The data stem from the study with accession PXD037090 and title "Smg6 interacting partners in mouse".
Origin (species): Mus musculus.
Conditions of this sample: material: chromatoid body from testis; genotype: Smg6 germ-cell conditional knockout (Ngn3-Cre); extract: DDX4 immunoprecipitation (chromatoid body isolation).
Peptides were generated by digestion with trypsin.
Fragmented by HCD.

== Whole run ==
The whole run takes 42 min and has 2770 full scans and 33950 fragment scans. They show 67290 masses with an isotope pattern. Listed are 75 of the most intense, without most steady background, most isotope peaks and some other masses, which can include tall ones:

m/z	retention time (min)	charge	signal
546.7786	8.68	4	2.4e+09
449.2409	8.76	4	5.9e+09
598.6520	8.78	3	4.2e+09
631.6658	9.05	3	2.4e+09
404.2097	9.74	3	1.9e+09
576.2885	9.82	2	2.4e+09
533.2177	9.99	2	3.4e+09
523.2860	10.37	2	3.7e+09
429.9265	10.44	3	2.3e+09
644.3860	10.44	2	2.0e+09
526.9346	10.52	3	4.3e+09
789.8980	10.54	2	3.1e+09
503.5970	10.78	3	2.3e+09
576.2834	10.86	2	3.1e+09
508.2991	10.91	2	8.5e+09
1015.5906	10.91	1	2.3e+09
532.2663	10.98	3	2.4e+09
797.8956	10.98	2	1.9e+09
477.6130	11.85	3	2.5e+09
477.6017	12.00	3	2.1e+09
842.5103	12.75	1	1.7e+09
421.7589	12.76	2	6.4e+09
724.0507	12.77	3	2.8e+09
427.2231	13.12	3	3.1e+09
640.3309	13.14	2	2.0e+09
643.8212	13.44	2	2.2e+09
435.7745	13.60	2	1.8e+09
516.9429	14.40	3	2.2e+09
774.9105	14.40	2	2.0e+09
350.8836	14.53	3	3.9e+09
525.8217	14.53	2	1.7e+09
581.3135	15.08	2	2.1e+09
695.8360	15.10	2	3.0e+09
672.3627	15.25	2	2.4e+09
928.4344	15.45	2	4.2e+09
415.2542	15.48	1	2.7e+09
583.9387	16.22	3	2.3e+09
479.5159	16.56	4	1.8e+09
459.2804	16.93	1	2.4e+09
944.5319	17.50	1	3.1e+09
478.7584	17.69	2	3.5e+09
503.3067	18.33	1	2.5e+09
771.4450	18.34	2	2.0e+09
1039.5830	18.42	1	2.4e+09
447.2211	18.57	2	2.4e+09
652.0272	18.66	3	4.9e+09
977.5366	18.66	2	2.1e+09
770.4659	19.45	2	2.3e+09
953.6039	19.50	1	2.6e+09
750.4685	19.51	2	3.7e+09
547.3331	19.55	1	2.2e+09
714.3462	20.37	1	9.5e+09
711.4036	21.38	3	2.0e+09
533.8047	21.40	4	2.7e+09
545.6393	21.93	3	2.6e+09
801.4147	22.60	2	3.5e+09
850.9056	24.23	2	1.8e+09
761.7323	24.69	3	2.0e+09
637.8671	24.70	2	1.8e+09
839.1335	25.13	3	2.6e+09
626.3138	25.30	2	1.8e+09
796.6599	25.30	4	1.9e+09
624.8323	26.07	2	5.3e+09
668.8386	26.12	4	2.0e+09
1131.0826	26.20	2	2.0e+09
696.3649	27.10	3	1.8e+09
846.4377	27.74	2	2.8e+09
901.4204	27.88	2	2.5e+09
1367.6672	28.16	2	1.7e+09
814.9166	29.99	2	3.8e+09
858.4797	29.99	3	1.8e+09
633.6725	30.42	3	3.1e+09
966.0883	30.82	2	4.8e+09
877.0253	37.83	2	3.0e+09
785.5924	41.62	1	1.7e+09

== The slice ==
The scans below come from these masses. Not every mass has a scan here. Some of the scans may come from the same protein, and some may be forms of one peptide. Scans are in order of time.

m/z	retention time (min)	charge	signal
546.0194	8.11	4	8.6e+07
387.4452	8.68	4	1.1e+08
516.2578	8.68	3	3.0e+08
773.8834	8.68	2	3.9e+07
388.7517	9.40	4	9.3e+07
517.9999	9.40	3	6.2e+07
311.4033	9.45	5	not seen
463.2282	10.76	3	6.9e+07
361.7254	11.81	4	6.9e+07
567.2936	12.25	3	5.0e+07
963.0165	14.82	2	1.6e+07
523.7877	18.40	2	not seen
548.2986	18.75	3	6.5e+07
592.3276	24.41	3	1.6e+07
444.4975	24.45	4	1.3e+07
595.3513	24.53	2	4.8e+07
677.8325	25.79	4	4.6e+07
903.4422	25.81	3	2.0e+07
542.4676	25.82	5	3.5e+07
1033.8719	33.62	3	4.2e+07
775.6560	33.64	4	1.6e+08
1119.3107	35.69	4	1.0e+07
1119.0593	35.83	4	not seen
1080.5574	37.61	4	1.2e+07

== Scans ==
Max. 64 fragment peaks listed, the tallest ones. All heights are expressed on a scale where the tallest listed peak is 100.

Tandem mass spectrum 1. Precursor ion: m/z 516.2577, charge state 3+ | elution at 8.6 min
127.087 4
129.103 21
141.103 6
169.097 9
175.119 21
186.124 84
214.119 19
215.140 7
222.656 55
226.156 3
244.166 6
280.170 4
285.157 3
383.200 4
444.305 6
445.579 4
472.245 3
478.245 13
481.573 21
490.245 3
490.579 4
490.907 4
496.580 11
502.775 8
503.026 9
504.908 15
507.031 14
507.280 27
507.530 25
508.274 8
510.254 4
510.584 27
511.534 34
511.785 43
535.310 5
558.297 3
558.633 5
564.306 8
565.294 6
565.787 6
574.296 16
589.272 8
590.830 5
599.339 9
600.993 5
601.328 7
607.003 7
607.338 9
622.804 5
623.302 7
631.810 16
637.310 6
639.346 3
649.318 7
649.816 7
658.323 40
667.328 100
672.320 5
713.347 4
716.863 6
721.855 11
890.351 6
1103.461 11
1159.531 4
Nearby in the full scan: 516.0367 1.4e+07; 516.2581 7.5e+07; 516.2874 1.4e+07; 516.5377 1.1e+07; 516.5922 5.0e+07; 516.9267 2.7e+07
Fragment matches:
175.119: y(1) +R
444.305: y(3) +LR
222.656: y(3)^2
280.170: y(4)^2 +D
574.296: y(9)^2
631.810: y(10)^2 +D
667.328: y(11)^2 +A
716.863: y(12)^2 +V
478.245: y(12)^3
214.119: b(2) +NV
285.157: b(3) +A
1103.461: b(10)
508.274: y(8)-NH3^2
565.294: y(9)-H2O^2
565.787: y(9)-NH3^2
622.804: y(10)-H2O^2
623.302: y(10)-NH3^2
658.323: y(11)-H2O^2
186.124: a(2)
510.254: prec-H2O^3
510.584: prec-NH3^3
Assignment: NVADDTRSEDLRR
Conf.: 99%

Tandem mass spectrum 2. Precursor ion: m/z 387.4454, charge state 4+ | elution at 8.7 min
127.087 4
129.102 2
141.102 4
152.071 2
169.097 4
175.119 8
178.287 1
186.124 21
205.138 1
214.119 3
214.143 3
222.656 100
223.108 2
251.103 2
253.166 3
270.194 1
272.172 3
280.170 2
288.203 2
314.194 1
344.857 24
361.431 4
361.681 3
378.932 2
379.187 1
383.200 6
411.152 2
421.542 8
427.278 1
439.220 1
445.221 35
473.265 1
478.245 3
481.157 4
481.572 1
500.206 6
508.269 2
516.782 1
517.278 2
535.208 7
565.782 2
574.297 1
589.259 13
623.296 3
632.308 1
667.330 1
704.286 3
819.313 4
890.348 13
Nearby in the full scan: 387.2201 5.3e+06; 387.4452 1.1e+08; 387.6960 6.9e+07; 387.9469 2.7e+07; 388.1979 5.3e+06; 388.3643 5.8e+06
Same neutral mass as scan 1, in a different charge state and at about the same time. Shared peaks include that scan's b(2), y(1), y(3)^2, y(4)^2, y(9)^2, y(11)^2 and y(12)^3.
Fragment matches:
175.119: y(1) +R
222.656: y(3)^2 +LR
280.170: y(4)^2 +D
516.782: y(8)^2
344.857: y(8)^3
574.297: y(9)^2 +D
383.200: y(9)^3
421.542: y(10)^3 +D
667.330: y(11)^2 +A
445.221: y(11)^3
478.245: y(12)^3 +V
214.119: b(2) +NV
314.194: y(2)-NH3
427.278: y(3)-NH3
214.143: y(3)-NH3^2
508.269: y(8)-NH3^2
565.782: y(9)-NH3^2
623.296: y(10)-NH3^2
186.124: a(2)
270.194: internal LR
Assignment: NVADDTRSEDLRR
Conf.: 99%

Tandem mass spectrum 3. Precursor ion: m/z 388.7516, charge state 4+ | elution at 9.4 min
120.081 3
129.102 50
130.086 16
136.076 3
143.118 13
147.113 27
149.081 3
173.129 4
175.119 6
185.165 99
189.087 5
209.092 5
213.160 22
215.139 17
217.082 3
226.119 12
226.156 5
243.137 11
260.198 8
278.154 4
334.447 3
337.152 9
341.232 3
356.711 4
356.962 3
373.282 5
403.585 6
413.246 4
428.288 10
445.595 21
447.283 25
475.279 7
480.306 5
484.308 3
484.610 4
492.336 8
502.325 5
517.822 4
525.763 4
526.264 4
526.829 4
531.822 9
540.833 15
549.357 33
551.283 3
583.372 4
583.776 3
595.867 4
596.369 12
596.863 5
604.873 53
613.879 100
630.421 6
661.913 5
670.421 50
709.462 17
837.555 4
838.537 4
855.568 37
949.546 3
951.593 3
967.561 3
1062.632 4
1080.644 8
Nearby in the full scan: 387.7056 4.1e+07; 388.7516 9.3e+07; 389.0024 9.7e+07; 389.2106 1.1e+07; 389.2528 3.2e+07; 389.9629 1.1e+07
Fragment matches:
147.113: y(1) +K
260.198: y(2) +I
373.282: y(3) +L
502.325: y(4) +E
630.421: y(5) +K
855.568: y(7) +PK
428.288: y(7)^2
492.336: y(8)^2 +K
549.357: y(9)^2 +N
613.879: y(10)^2 +E
670.421: y(11)^2 +I
447.283: y(11)^3
480.306: y(12)^3 +V
213.160: b(2) +IV
129.102: y(1)-H2O
130.086: y(1)-NH3
837.555: y(7)-H2O
838.537: y(7)-NH3
604.873: y(10)-H2O^2
661.913: y(11)-NH3^2
185.165: a(2)
215.139: internal IE-CO
226.156: internal KP
243.137: internal IE
709.462: internal PKKELI
Assignment: IVIENKPKKELIK
Conf.: 99%

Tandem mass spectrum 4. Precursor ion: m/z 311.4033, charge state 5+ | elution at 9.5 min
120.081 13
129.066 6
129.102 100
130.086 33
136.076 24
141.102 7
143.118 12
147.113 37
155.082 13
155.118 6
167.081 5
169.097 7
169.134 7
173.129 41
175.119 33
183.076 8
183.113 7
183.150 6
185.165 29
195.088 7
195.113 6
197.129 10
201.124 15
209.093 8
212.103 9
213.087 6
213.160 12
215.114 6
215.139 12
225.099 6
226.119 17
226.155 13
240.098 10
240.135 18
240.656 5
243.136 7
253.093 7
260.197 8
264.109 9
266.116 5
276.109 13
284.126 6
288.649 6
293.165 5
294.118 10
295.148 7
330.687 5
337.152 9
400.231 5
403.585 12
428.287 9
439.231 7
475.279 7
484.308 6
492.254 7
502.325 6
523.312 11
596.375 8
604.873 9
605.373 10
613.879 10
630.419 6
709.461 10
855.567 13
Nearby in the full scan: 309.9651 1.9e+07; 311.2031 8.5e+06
Fragment matches:
147.113: y(1) +K
260.197: y(2) +I
502.325: y(4) +EL
630.419: y(5) +K
855.567: y(7) +PK
428.287: y(7)^2
613.879: y(10)^2 +ENK
213.160: b(2) +IV
129.102: y(1)-H2O
130.086: y(1)-NH3
604.873: y(10)-H2O^2
185.165: a(2)
596.375: internal PKKEL
709.461: internal PKKELI
605.373: y(10)-H2O^2 13C
Assignment: IVIENKPKKELIK as its M+1 isotope
Conf.: 99%

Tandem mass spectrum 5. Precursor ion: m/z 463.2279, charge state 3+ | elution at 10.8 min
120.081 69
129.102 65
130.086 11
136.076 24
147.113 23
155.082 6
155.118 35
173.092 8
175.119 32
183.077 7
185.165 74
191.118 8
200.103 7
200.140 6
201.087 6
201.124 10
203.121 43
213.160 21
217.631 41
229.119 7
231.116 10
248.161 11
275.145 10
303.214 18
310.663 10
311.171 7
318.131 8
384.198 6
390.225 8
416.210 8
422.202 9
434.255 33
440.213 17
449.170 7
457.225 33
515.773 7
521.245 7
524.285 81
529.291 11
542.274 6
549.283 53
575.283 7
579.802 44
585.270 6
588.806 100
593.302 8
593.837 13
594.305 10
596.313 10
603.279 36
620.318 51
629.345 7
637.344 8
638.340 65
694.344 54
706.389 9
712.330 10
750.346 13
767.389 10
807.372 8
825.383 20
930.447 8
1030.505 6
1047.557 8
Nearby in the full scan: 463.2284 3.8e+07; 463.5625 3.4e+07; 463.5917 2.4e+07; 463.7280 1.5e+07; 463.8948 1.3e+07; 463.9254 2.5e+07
Fragment matches:
175.119: y(1) +R
303.214: y(2) +K
434.255: y(3) +M
217.631: y(3)^2
549.283: y(4) +D
275.145: y(4)^2
620.318: y(5) +A
310.663: y(5)^2
767.389: y(6) +F
384.198: y(6)^2
930.447: y(7) +Y
201.087: b(2) +EA
521.245: y(8)-H2O^2
183.077: b(2)-H2O
311.171: b(3)-H2O
440.213: b(4)-H2O
603.279: b(5)-H2O
750.346: b(6)-H2O
173.092: a(2)
457.225: prec-H2O^3
120.081: imm F
136.076: imm Y
Assignment: EAKEYFADMKR
Conf.: 99%

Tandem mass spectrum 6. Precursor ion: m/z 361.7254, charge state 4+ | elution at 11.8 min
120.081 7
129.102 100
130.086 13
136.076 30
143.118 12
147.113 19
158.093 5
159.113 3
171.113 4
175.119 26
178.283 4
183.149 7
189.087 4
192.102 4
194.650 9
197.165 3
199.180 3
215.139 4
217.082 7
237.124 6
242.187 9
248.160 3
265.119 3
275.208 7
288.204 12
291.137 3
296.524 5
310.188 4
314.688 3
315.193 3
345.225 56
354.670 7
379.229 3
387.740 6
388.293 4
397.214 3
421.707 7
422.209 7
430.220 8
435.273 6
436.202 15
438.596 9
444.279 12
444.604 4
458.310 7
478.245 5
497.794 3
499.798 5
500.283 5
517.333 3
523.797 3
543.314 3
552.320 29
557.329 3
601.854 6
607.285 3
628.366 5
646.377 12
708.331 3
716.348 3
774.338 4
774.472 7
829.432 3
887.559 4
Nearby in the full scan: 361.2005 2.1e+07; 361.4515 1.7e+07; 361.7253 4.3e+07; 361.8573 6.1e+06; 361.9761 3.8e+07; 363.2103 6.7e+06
Fragment matches:
147.113: y(1) +K
388.293: y(3) +KI
194.650: y(3)^2
129.102: y(1)-H2O
130.086: y(1)-NH3
242.187: y(2)-H2O
199.180: a(2)
Assignment: ILTSTELLQGKIK
Conf.: 40%

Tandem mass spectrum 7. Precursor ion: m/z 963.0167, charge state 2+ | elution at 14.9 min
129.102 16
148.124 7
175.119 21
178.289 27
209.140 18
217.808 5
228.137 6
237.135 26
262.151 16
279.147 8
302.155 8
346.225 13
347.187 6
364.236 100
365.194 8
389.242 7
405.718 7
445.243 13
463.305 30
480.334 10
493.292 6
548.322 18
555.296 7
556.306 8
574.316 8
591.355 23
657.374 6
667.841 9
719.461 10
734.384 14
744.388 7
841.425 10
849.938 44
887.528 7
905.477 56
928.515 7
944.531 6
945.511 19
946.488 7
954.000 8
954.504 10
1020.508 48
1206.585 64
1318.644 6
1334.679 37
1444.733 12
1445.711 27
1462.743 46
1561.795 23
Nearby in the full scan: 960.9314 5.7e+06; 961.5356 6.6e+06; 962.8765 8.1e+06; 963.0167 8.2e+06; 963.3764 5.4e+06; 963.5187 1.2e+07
Fragment matches: no ion series assigned
Assignment: no peptide assigned

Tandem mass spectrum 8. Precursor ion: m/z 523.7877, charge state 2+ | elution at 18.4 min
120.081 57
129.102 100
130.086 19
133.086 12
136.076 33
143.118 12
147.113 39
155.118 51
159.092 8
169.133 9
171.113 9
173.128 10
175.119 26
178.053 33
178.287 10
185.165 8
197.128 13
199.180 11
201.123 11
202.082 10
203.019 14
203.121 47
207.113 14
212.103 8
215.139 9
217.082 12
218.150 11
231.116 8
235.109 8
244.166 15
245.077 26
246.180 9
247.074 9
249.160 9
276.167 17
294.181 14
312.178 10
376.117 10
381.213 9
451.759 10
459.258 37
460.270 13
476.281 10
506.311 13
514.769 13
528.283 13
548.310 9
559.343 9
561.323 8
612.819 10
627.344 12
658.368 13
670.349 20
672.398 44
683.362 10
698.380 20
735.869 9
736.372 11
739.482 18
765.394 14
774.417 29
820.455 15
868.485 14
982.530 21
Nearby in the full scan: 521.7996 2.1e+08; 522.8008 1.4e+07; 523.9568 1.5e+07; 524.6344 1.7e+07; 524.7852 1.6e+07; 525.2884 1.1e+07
Fragment matches:
147.113: y(1) +K
294.181: y(2) +F
381.213: y(3) +S
528.283: y(4) +F
627.344: y(5) +V
774.417: y(6) +F
451.759: y(7)^2 +K
129.102: y(1)-H2O
130.086: y(1)-NH3
736.372: b(7)-NH3
120.081: imm F
Assignment: SGKFVFSFK
Conf.: 99%

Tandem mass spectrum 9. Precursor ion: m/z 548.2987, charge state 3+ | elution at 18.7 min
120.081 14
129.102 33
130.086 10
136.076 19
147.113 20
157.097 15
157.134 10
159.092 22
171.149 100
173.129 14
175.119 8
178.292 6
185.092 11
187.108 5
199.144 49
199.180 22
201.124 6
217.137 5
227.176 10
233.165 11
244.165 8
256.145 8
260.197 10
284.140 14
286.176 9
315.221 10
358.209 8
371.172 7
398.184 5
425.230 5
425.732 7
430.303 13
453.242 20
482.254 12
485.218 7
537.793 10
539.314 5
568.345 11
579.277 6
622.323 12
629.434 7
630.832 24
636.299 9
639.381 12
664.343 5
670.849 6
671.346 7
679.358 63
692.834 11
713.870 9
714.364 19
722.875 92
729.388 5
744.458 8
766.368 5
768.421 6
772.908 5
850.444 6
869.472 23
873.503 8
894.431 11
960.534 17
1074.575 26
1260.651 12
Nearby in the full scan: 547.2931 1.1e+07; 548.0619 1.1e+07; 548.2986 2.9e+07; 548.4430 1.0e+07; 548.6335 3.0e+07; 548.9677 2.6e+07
Fragment matches:
147.113: y(1) +K
260.197: y(2) +I
430.303: y(4) +GL
629.434: y(6) +AK
315.221: y(6)^2
744.458: y(7) +D
873.503: y(8) +E
960.534: y(9) +S
1074.575: y(10) +N
537.793: y(10)^2
1260.651: y(11) +W
630.832: y(11)^2
679.358: y(12)^2 +P
453.242: y(12)^3
722.875: y(13)^2 +S
482.254: y(13)^3
199.144: b(2) +VV
286.176: b(3) +S
129.102: y(1)-H2O
130.086: y(1)-NH3
622.323: y(11)-NH3^2
670.849: y(12)-NH3^2
713.870: y(13)-H2O^2
714.364: y(13)-NH3^2
171.149: a(2)
157.097: internal SP-CO
185.092: internal SP
187.108: internal VS
199.180: internal LI-CO
227.176: internal LI
256.145: internal PW-CO
284.140: internal PW
371.172: internal SPW
398.184: internal PWN
159.092: imm W
671.346: y(12)-NH3^2 13C
Assignment: VVSPWNSEDAKGLIK
Conf.: 99%

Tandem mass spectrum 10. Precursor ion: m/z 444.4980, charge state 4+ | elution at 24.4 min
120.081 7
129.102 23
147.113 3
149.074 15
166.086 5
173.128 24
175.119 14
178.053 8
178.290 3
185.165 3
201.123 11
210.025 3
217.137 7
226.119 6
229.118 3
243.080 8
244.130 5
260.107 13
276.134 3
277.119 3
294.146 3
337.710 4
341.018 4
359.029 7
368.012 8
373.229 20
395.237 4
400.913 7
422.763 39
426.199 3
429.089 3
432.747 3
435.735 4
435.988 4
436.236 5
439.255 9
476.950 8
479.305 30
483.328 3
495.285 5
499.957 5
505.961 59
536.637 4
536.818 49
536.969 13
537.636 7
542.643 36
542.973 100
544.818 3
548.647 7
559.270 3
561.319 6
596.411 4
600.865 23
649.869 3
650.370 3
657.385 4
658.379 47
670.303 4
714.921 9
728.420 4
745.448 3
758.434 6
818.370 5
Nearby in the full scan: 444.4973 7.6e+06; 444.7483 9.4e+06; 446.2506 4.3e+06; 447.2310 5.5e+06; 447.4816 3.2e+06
Fragment matches:
175.119: y(1) +R
337.710: y(5)^2
745.448: y(6) +A
373.229: y(6)^2
422.763: y(7)^2 +V
479.305: y(8)^2 +I
536.818: y(9)^2 +D
600.865: y(10)^2 +K
400.913: y(10)^3
658.379: y(11)^2 +D
439.255: y(11)^3
714.921: y(12)^2 +L
476.950: y(12)^3
758.434: y(13)^2 +S
505.961: y(13)^3
548.647: y(14)^3 +Q
260.107: b(2) +MQ
818.370: b(7)
657.385: y(5)-NH3
728.420: y(6)-NH3
649.869: y(11)-NH3^2
243.080: b(2)-NH3
173.128: internal SL-CO
201.123: internal SL
229.118: internal LD
244.130: internal DK
650.370: y(11)-NH3^2 13C
Assignment: MQSLDKDIVALMVRR
Conf.: 99%

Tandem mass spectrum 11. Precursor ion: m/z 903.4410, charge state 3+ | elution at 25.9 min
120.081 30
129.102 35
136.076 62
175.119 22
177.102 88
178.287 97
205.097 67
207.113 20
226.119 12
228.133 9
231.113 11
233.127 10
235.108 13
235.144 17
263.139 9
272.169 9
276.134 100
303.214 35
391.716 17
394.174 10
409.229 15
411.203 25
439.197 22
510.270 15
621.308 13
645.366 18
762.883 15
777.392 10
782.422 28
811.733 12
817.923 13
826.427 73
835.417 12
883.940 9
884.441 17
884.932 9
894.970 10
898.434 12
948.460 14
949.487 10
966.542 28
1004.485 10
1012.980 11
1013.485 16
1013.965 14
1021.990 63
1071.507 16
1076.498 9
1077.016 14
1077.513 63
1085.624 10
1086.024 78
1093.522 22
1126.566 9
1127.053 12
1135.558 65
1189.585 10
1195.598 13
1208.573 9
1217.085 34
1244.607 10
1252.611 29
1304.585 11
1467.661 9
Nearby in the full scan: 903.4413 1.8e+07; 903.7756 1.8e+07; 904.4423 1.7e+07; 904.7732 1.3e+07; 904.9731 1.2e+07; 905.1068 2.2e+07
Fragment matches:
303.214: y(2) +RK
645.366: y(5) +NLD
782.422: y(6) +H
391.716: y(6)^2
966.542: y(8) +AL
826.427: y(14)^2
883.940: y(15)^2 +D
948.460: y(16)^2 +E
1021.990: y(17)^2 +F
1086.024: y(18)^2 +Q
1135.558: y(19)^2 +V
1217.085: y(20)^2 +Y
811.733: y(20)^3
1252.611: y(21)^2 +A
205.097: b(2) +GF
276.134: b(3) +A
439.197: b(4) +Y
129.102: y(1)-H2O
817.923: y(14)-NH3^2
1012.980: y(17)-H2O^2
1013.485: y(17)-NH3^2
1077.016: y(18)-H2O^2
1077.513: y(18)-NH3^2
1126.566: y(19)-H2O^2
1127.053: y(19)-NH3^2
1208.573: y(20)-NH3^2
177.102: a(2)
411.203: a(4)
207.113: internal AY-CO
228.133: internal VQ
235.108: internal AY
235.144: internal YV-CO
263.139: internal YV
120.081: imm F
136.076: imm Y
884.441: y(15)^2 13C
Assignment: GFAYVQFEDVRDAEDALHNLDRK
Conf.: 99%

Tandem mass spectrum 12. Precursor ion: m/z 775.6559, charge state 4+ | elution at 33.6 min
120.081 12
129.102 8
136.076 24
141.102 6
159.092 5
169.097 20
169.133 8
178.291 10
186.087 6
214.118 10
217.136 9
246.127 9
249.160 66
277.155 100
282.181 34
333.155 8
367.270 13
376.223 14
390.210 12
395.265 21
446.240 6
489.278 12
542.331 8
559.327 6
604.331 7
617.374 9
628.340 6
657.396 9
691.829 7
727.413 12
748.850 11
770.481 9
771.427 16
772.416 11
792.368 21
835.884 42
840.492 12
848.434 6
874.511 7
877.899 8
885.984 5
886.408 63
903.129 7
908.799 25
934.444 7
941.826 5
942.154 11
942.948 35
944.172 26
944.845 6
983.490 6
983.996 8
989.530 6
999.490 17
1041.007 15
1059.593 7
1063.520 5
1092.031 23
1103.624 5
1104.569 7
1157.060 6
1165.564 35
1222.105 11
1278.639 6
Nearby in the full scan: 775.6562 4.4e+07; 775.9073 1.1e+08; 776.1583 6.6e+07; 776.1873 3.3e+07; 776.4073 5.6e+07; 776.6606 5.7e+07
Fragment matches:
390.210: y(4)
489.278: y(5) +V
617.374: y(6) +K
249.160: y(7)^3 +K
874.511: y(8) +E
989.530: y(9) +D
1104.569: y(10) +D
691.829: y(12)^2 +YD
748.850: y(13)^2 +N
792.368: y(14)^2 +S
835.884: y(15)^2 +S
886.408: y(16)^2 +T
942.948: y(17)^2 +L
999.490: y(18)^2 +L
1063.520: y(19)^2 +Q
1092.031: y(20)^2 +G
1165.564: y(21)^2 +F
1222.105: y(22)^2 +I
1278.639: y(23)^2 +L
908.799: y(25)^3 +PA
941.826: y(26)^3 +V
277.155: b(2) +IY
376.223: b(3) +V
657.396: b(6) +PAL
770.481: b(7) +I
877.899: y(16)-NH3^2
934.444: y(17)-NH3^2
1157.060: y(21)-NH3^2
141.102: internal PA-CO
169.097: internal PA
186.087: internal GQ
282.181: internal PAL
333.155: internal FGQ
395.265: internal PALI
446.240: internal IFGQ
542.331: internal PALIF
120.081: imm F
136.076: imm Y
942.154: y(26)^3 13C
Assignment: IYVPALIFGQLLTSSNYDDDEKKVTGGR
Conf.: 99%

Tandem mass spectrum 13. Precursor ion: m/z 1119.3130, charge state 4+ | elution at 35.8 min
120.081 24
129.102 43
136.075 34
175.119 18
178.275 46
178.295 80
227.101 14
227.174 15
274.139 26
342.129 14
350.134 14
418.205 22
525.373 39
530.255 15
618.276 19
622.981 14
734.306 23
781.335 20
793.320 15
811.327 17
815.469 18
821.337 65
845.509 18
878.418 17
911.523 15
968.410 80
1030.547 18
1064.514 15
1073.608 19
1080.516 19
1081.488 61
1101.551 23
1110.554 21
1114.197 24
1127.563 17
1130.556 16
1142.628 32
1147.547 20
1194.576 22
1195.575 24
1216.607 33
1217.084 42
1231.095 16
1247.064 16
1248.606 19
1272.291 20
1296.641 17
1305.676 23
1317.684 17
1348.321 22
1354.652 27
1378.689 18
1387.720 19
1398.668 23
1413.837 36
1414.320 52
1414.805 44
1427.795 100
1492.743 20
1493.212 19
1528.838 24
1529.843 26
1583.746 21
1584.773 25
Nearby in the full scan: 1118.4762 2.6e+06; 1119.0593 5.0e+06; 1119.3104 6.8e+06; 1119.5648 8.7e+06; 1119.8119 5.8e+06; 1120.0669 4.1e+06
Fragment matches:
175.119: y(1) +R
418.205: y(3) +NE
734.306: y(6) +NSD
821.337: y(7) +S
968.410: y(8) +F
1081.488: y(9) +L
1194.576: y(10) +I
1216.607: y(20)^2
1354.652: y(22)^2 +YL
1584.773: y(27)^2
525.373: b(5)
1142.628: b(10)
342.129: internal PED
618.276: internal PEDYL
781.335: internal PEDYLY
120.081: imm F
136.075: imm Y
1195.575: y(10) 13C
Assignment: KLLGLPEDYLYGQSTSYLTYNDFINKELILFSNSDNER as its M+1 isotope
Conf.: 70%
Alternative assignments: KLLGLPEDYLYGQSTSYLTYNDFIN[Deamidated]KELILFSNSDNER - 10%; KLLGLPEDYLYGQSTSYLTYN[Deamidated]DFINKELILFSNSDNER - 10%
A deamidated peptide is hard to tell from a heavier isotope of the unmodified one.

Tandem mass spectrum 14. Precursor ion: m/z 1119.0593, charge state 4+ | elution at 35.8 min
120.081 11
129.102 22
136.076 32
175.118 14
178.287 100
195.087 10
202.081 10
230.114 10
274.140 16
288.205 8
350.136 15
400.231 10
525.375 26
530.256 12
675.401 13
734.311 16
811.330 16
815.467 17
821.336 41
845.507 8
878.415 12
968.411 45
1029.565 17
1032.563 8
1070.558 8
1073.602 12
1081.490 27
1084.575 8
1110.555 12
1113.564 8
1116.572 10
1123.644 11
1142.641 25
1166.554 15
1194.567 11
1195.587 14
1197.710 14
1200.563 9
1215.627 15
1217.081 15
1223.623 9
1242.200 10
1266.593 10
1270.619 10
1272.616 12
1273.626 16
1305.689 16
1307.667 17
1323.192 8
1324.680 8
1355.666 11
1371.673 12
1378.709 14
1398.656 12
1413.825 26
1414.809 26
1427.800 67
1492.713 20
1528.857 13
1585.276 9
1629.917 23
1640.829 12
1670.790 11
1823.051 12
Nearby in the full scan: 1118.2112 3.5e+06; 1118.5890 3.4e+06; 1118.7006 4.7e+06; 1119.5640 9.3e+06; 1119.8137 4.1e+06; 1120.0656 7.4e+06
Fragment matches:
175.118: y(1) +R
734.311: y(6)
821.336: y(7) +S
968.411: y(8) +F
1081.490: y(9) +L
1194.567: y(10) +I
1307.667: y(11) +L
525.375: b(5)
1029.565: b(9)
1142.641: b(10) +L
1305.689: b(11) +Y
120.081: imm F
136.076: imm Y
Assignment: KLLGLPEDYLYGQSTSYLTYNDFINKELILFSNSDNER
Conf.: 90%

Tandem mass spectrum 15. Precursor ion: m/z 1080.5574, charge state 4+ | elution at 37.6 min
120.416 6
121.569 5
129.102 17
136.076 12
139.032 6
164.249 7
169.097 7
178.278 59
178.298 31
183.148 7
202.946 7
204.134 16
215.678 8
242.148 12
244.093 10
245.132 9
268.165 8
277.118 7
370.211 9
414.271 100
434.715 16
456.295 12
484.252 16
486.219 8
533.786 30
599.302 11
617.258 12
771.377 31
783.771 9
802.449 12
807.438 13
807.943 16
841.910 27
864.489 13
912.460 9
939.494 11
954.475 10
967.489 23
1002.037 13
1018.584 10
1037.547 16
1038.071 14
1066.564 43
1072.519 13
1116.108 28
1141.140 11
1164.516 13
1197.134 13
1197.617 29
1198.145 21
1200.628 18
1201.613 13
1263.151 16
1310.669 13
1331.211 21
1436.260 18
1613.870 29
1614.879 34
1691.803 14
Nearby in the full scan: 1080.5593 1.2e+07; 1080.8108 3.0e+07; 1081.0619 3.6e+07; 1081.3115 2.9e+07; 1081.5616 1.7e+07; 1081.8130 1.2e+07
Fragment matches:
204.134: y(2) +GK
414.271: y(4) +PI
1613.870: y(15)
807.438: y(15)^2
1002.037: y(18)^2 +FEL
1037.547: y(19)^2 +A
1197.134: y(22)^2 +YGV
771.377: b(7)
434.715: b(8)^2 +P
967.489: b(9) +V
484.252: b(9)^2
1066.564: b(10) +V
533.786: b(10)^2
1197.617: b(11) +M
599.302: b(11)^2
1310.669: b(12) +L
841.910: b(15)^2 +ENE
129.102: y(1)-H2O
939.494: a(9)
169.097: internal PA
244.093: internal EN
245.132: internal ML
268.165: internal PIG
277.118: internal FE
486.219: internal LENE
136.076: imm Y
807.943: y(15)^2 13C
1614.879: y(15) 13C
Assignment: SAIRDNNPVVMLENELMYGVAFELPAEAQSKDFLIPIGK
Conf.: 90%

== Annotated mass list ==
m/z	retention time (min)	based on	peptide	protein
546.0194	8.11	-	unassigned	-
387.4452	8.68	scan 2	NVADDTRSEDLRR	Srsf10
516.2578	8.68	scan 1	NVADDTRSEDLRR	Srsf10
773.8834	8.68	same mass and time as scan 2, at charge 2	NVADDTRSEDLRR	Srsf10
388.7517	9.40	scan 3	IVIENKPKKELIK	Top2a
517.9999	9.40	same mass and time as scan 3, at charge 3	IVIENKPKKELIK	Top2a
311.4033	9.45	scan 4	IVIENKPKKELIK as its M+1 isotope	Top2a
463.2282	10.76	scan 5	EAKEYFADMKR	Top2a
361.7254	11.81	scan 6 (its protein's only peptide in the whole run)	ILTSTELLQGKIK (only a guess)	Mep, if the peptide is right (rests on one peptide)
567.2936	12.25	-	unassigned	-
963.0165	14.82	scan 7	unassigned	-
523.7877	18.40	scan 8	SGKFVFSFK	Ube2m
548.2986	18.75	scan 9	VVSPWNSEDAKGLIK	Pdhb
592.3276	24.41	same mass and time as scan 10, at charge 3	MQSLDKDIVALMVRR	Top2a
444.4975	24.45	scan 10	MQSLDKDIVALMVRR	Top2a
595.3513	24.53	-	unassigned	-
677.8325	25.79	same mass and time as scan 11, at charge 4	GFAYVQFEDVRDAEDALHNLDRK	Srsf10
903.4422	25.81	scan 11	GFAYVQFEDVRDAEDALHNLDRK	Srsf10
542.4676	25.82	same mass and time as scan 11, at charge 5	GFAYVQFEDVRDAEDALHNLDRK	Srsf10
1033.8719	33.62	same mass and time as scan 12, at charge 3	IYVPALIFGQLLTSSNYDDDEKKVTGGR	Top2a
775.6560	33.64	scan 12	IYVPALIFGQLLTSSNYDDDEKKVTGGR	Top2a
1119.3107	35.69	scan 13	KLLGLPEDYLYGQSTSYLTYNDFINKELILFSNSDNER as its M+1 isotope (uncertain)	Top2a
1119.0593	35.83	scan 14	KLLGLPEDYLYGQSTSYLTYNDFINKELILFSNSDNER	Top2a
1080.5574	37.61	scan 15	SAIRDNNPVVMLENELMYGVAFELPAEAQSKDFLIPIGK	Pdhb

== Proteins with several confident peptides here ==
- Scans 1, 2 and 11: 2 peptides of Serine/arginine-rich splicing factor 10 (Srsf10, Q9R0U0). These scans cover residues 16-28 and 52-74 of its 262 residues.
- Scans 3, 4, 5, 10, 12, 13 and 14: 5 peptides of DNA topoisomerase 2-alpha (Top2a, Q01320). These scans cover residues 134-161, 227-241, 622-632, 675-712 and 1062-1074 of its 1528 residues.
- Scans 9 and 15: 2 peptides of Pyruvate dehydrogenase E1 component subunit beta, mitochondrial (Pdhb, Q9D051). These scans cover residues 174-227 of its 359 residues.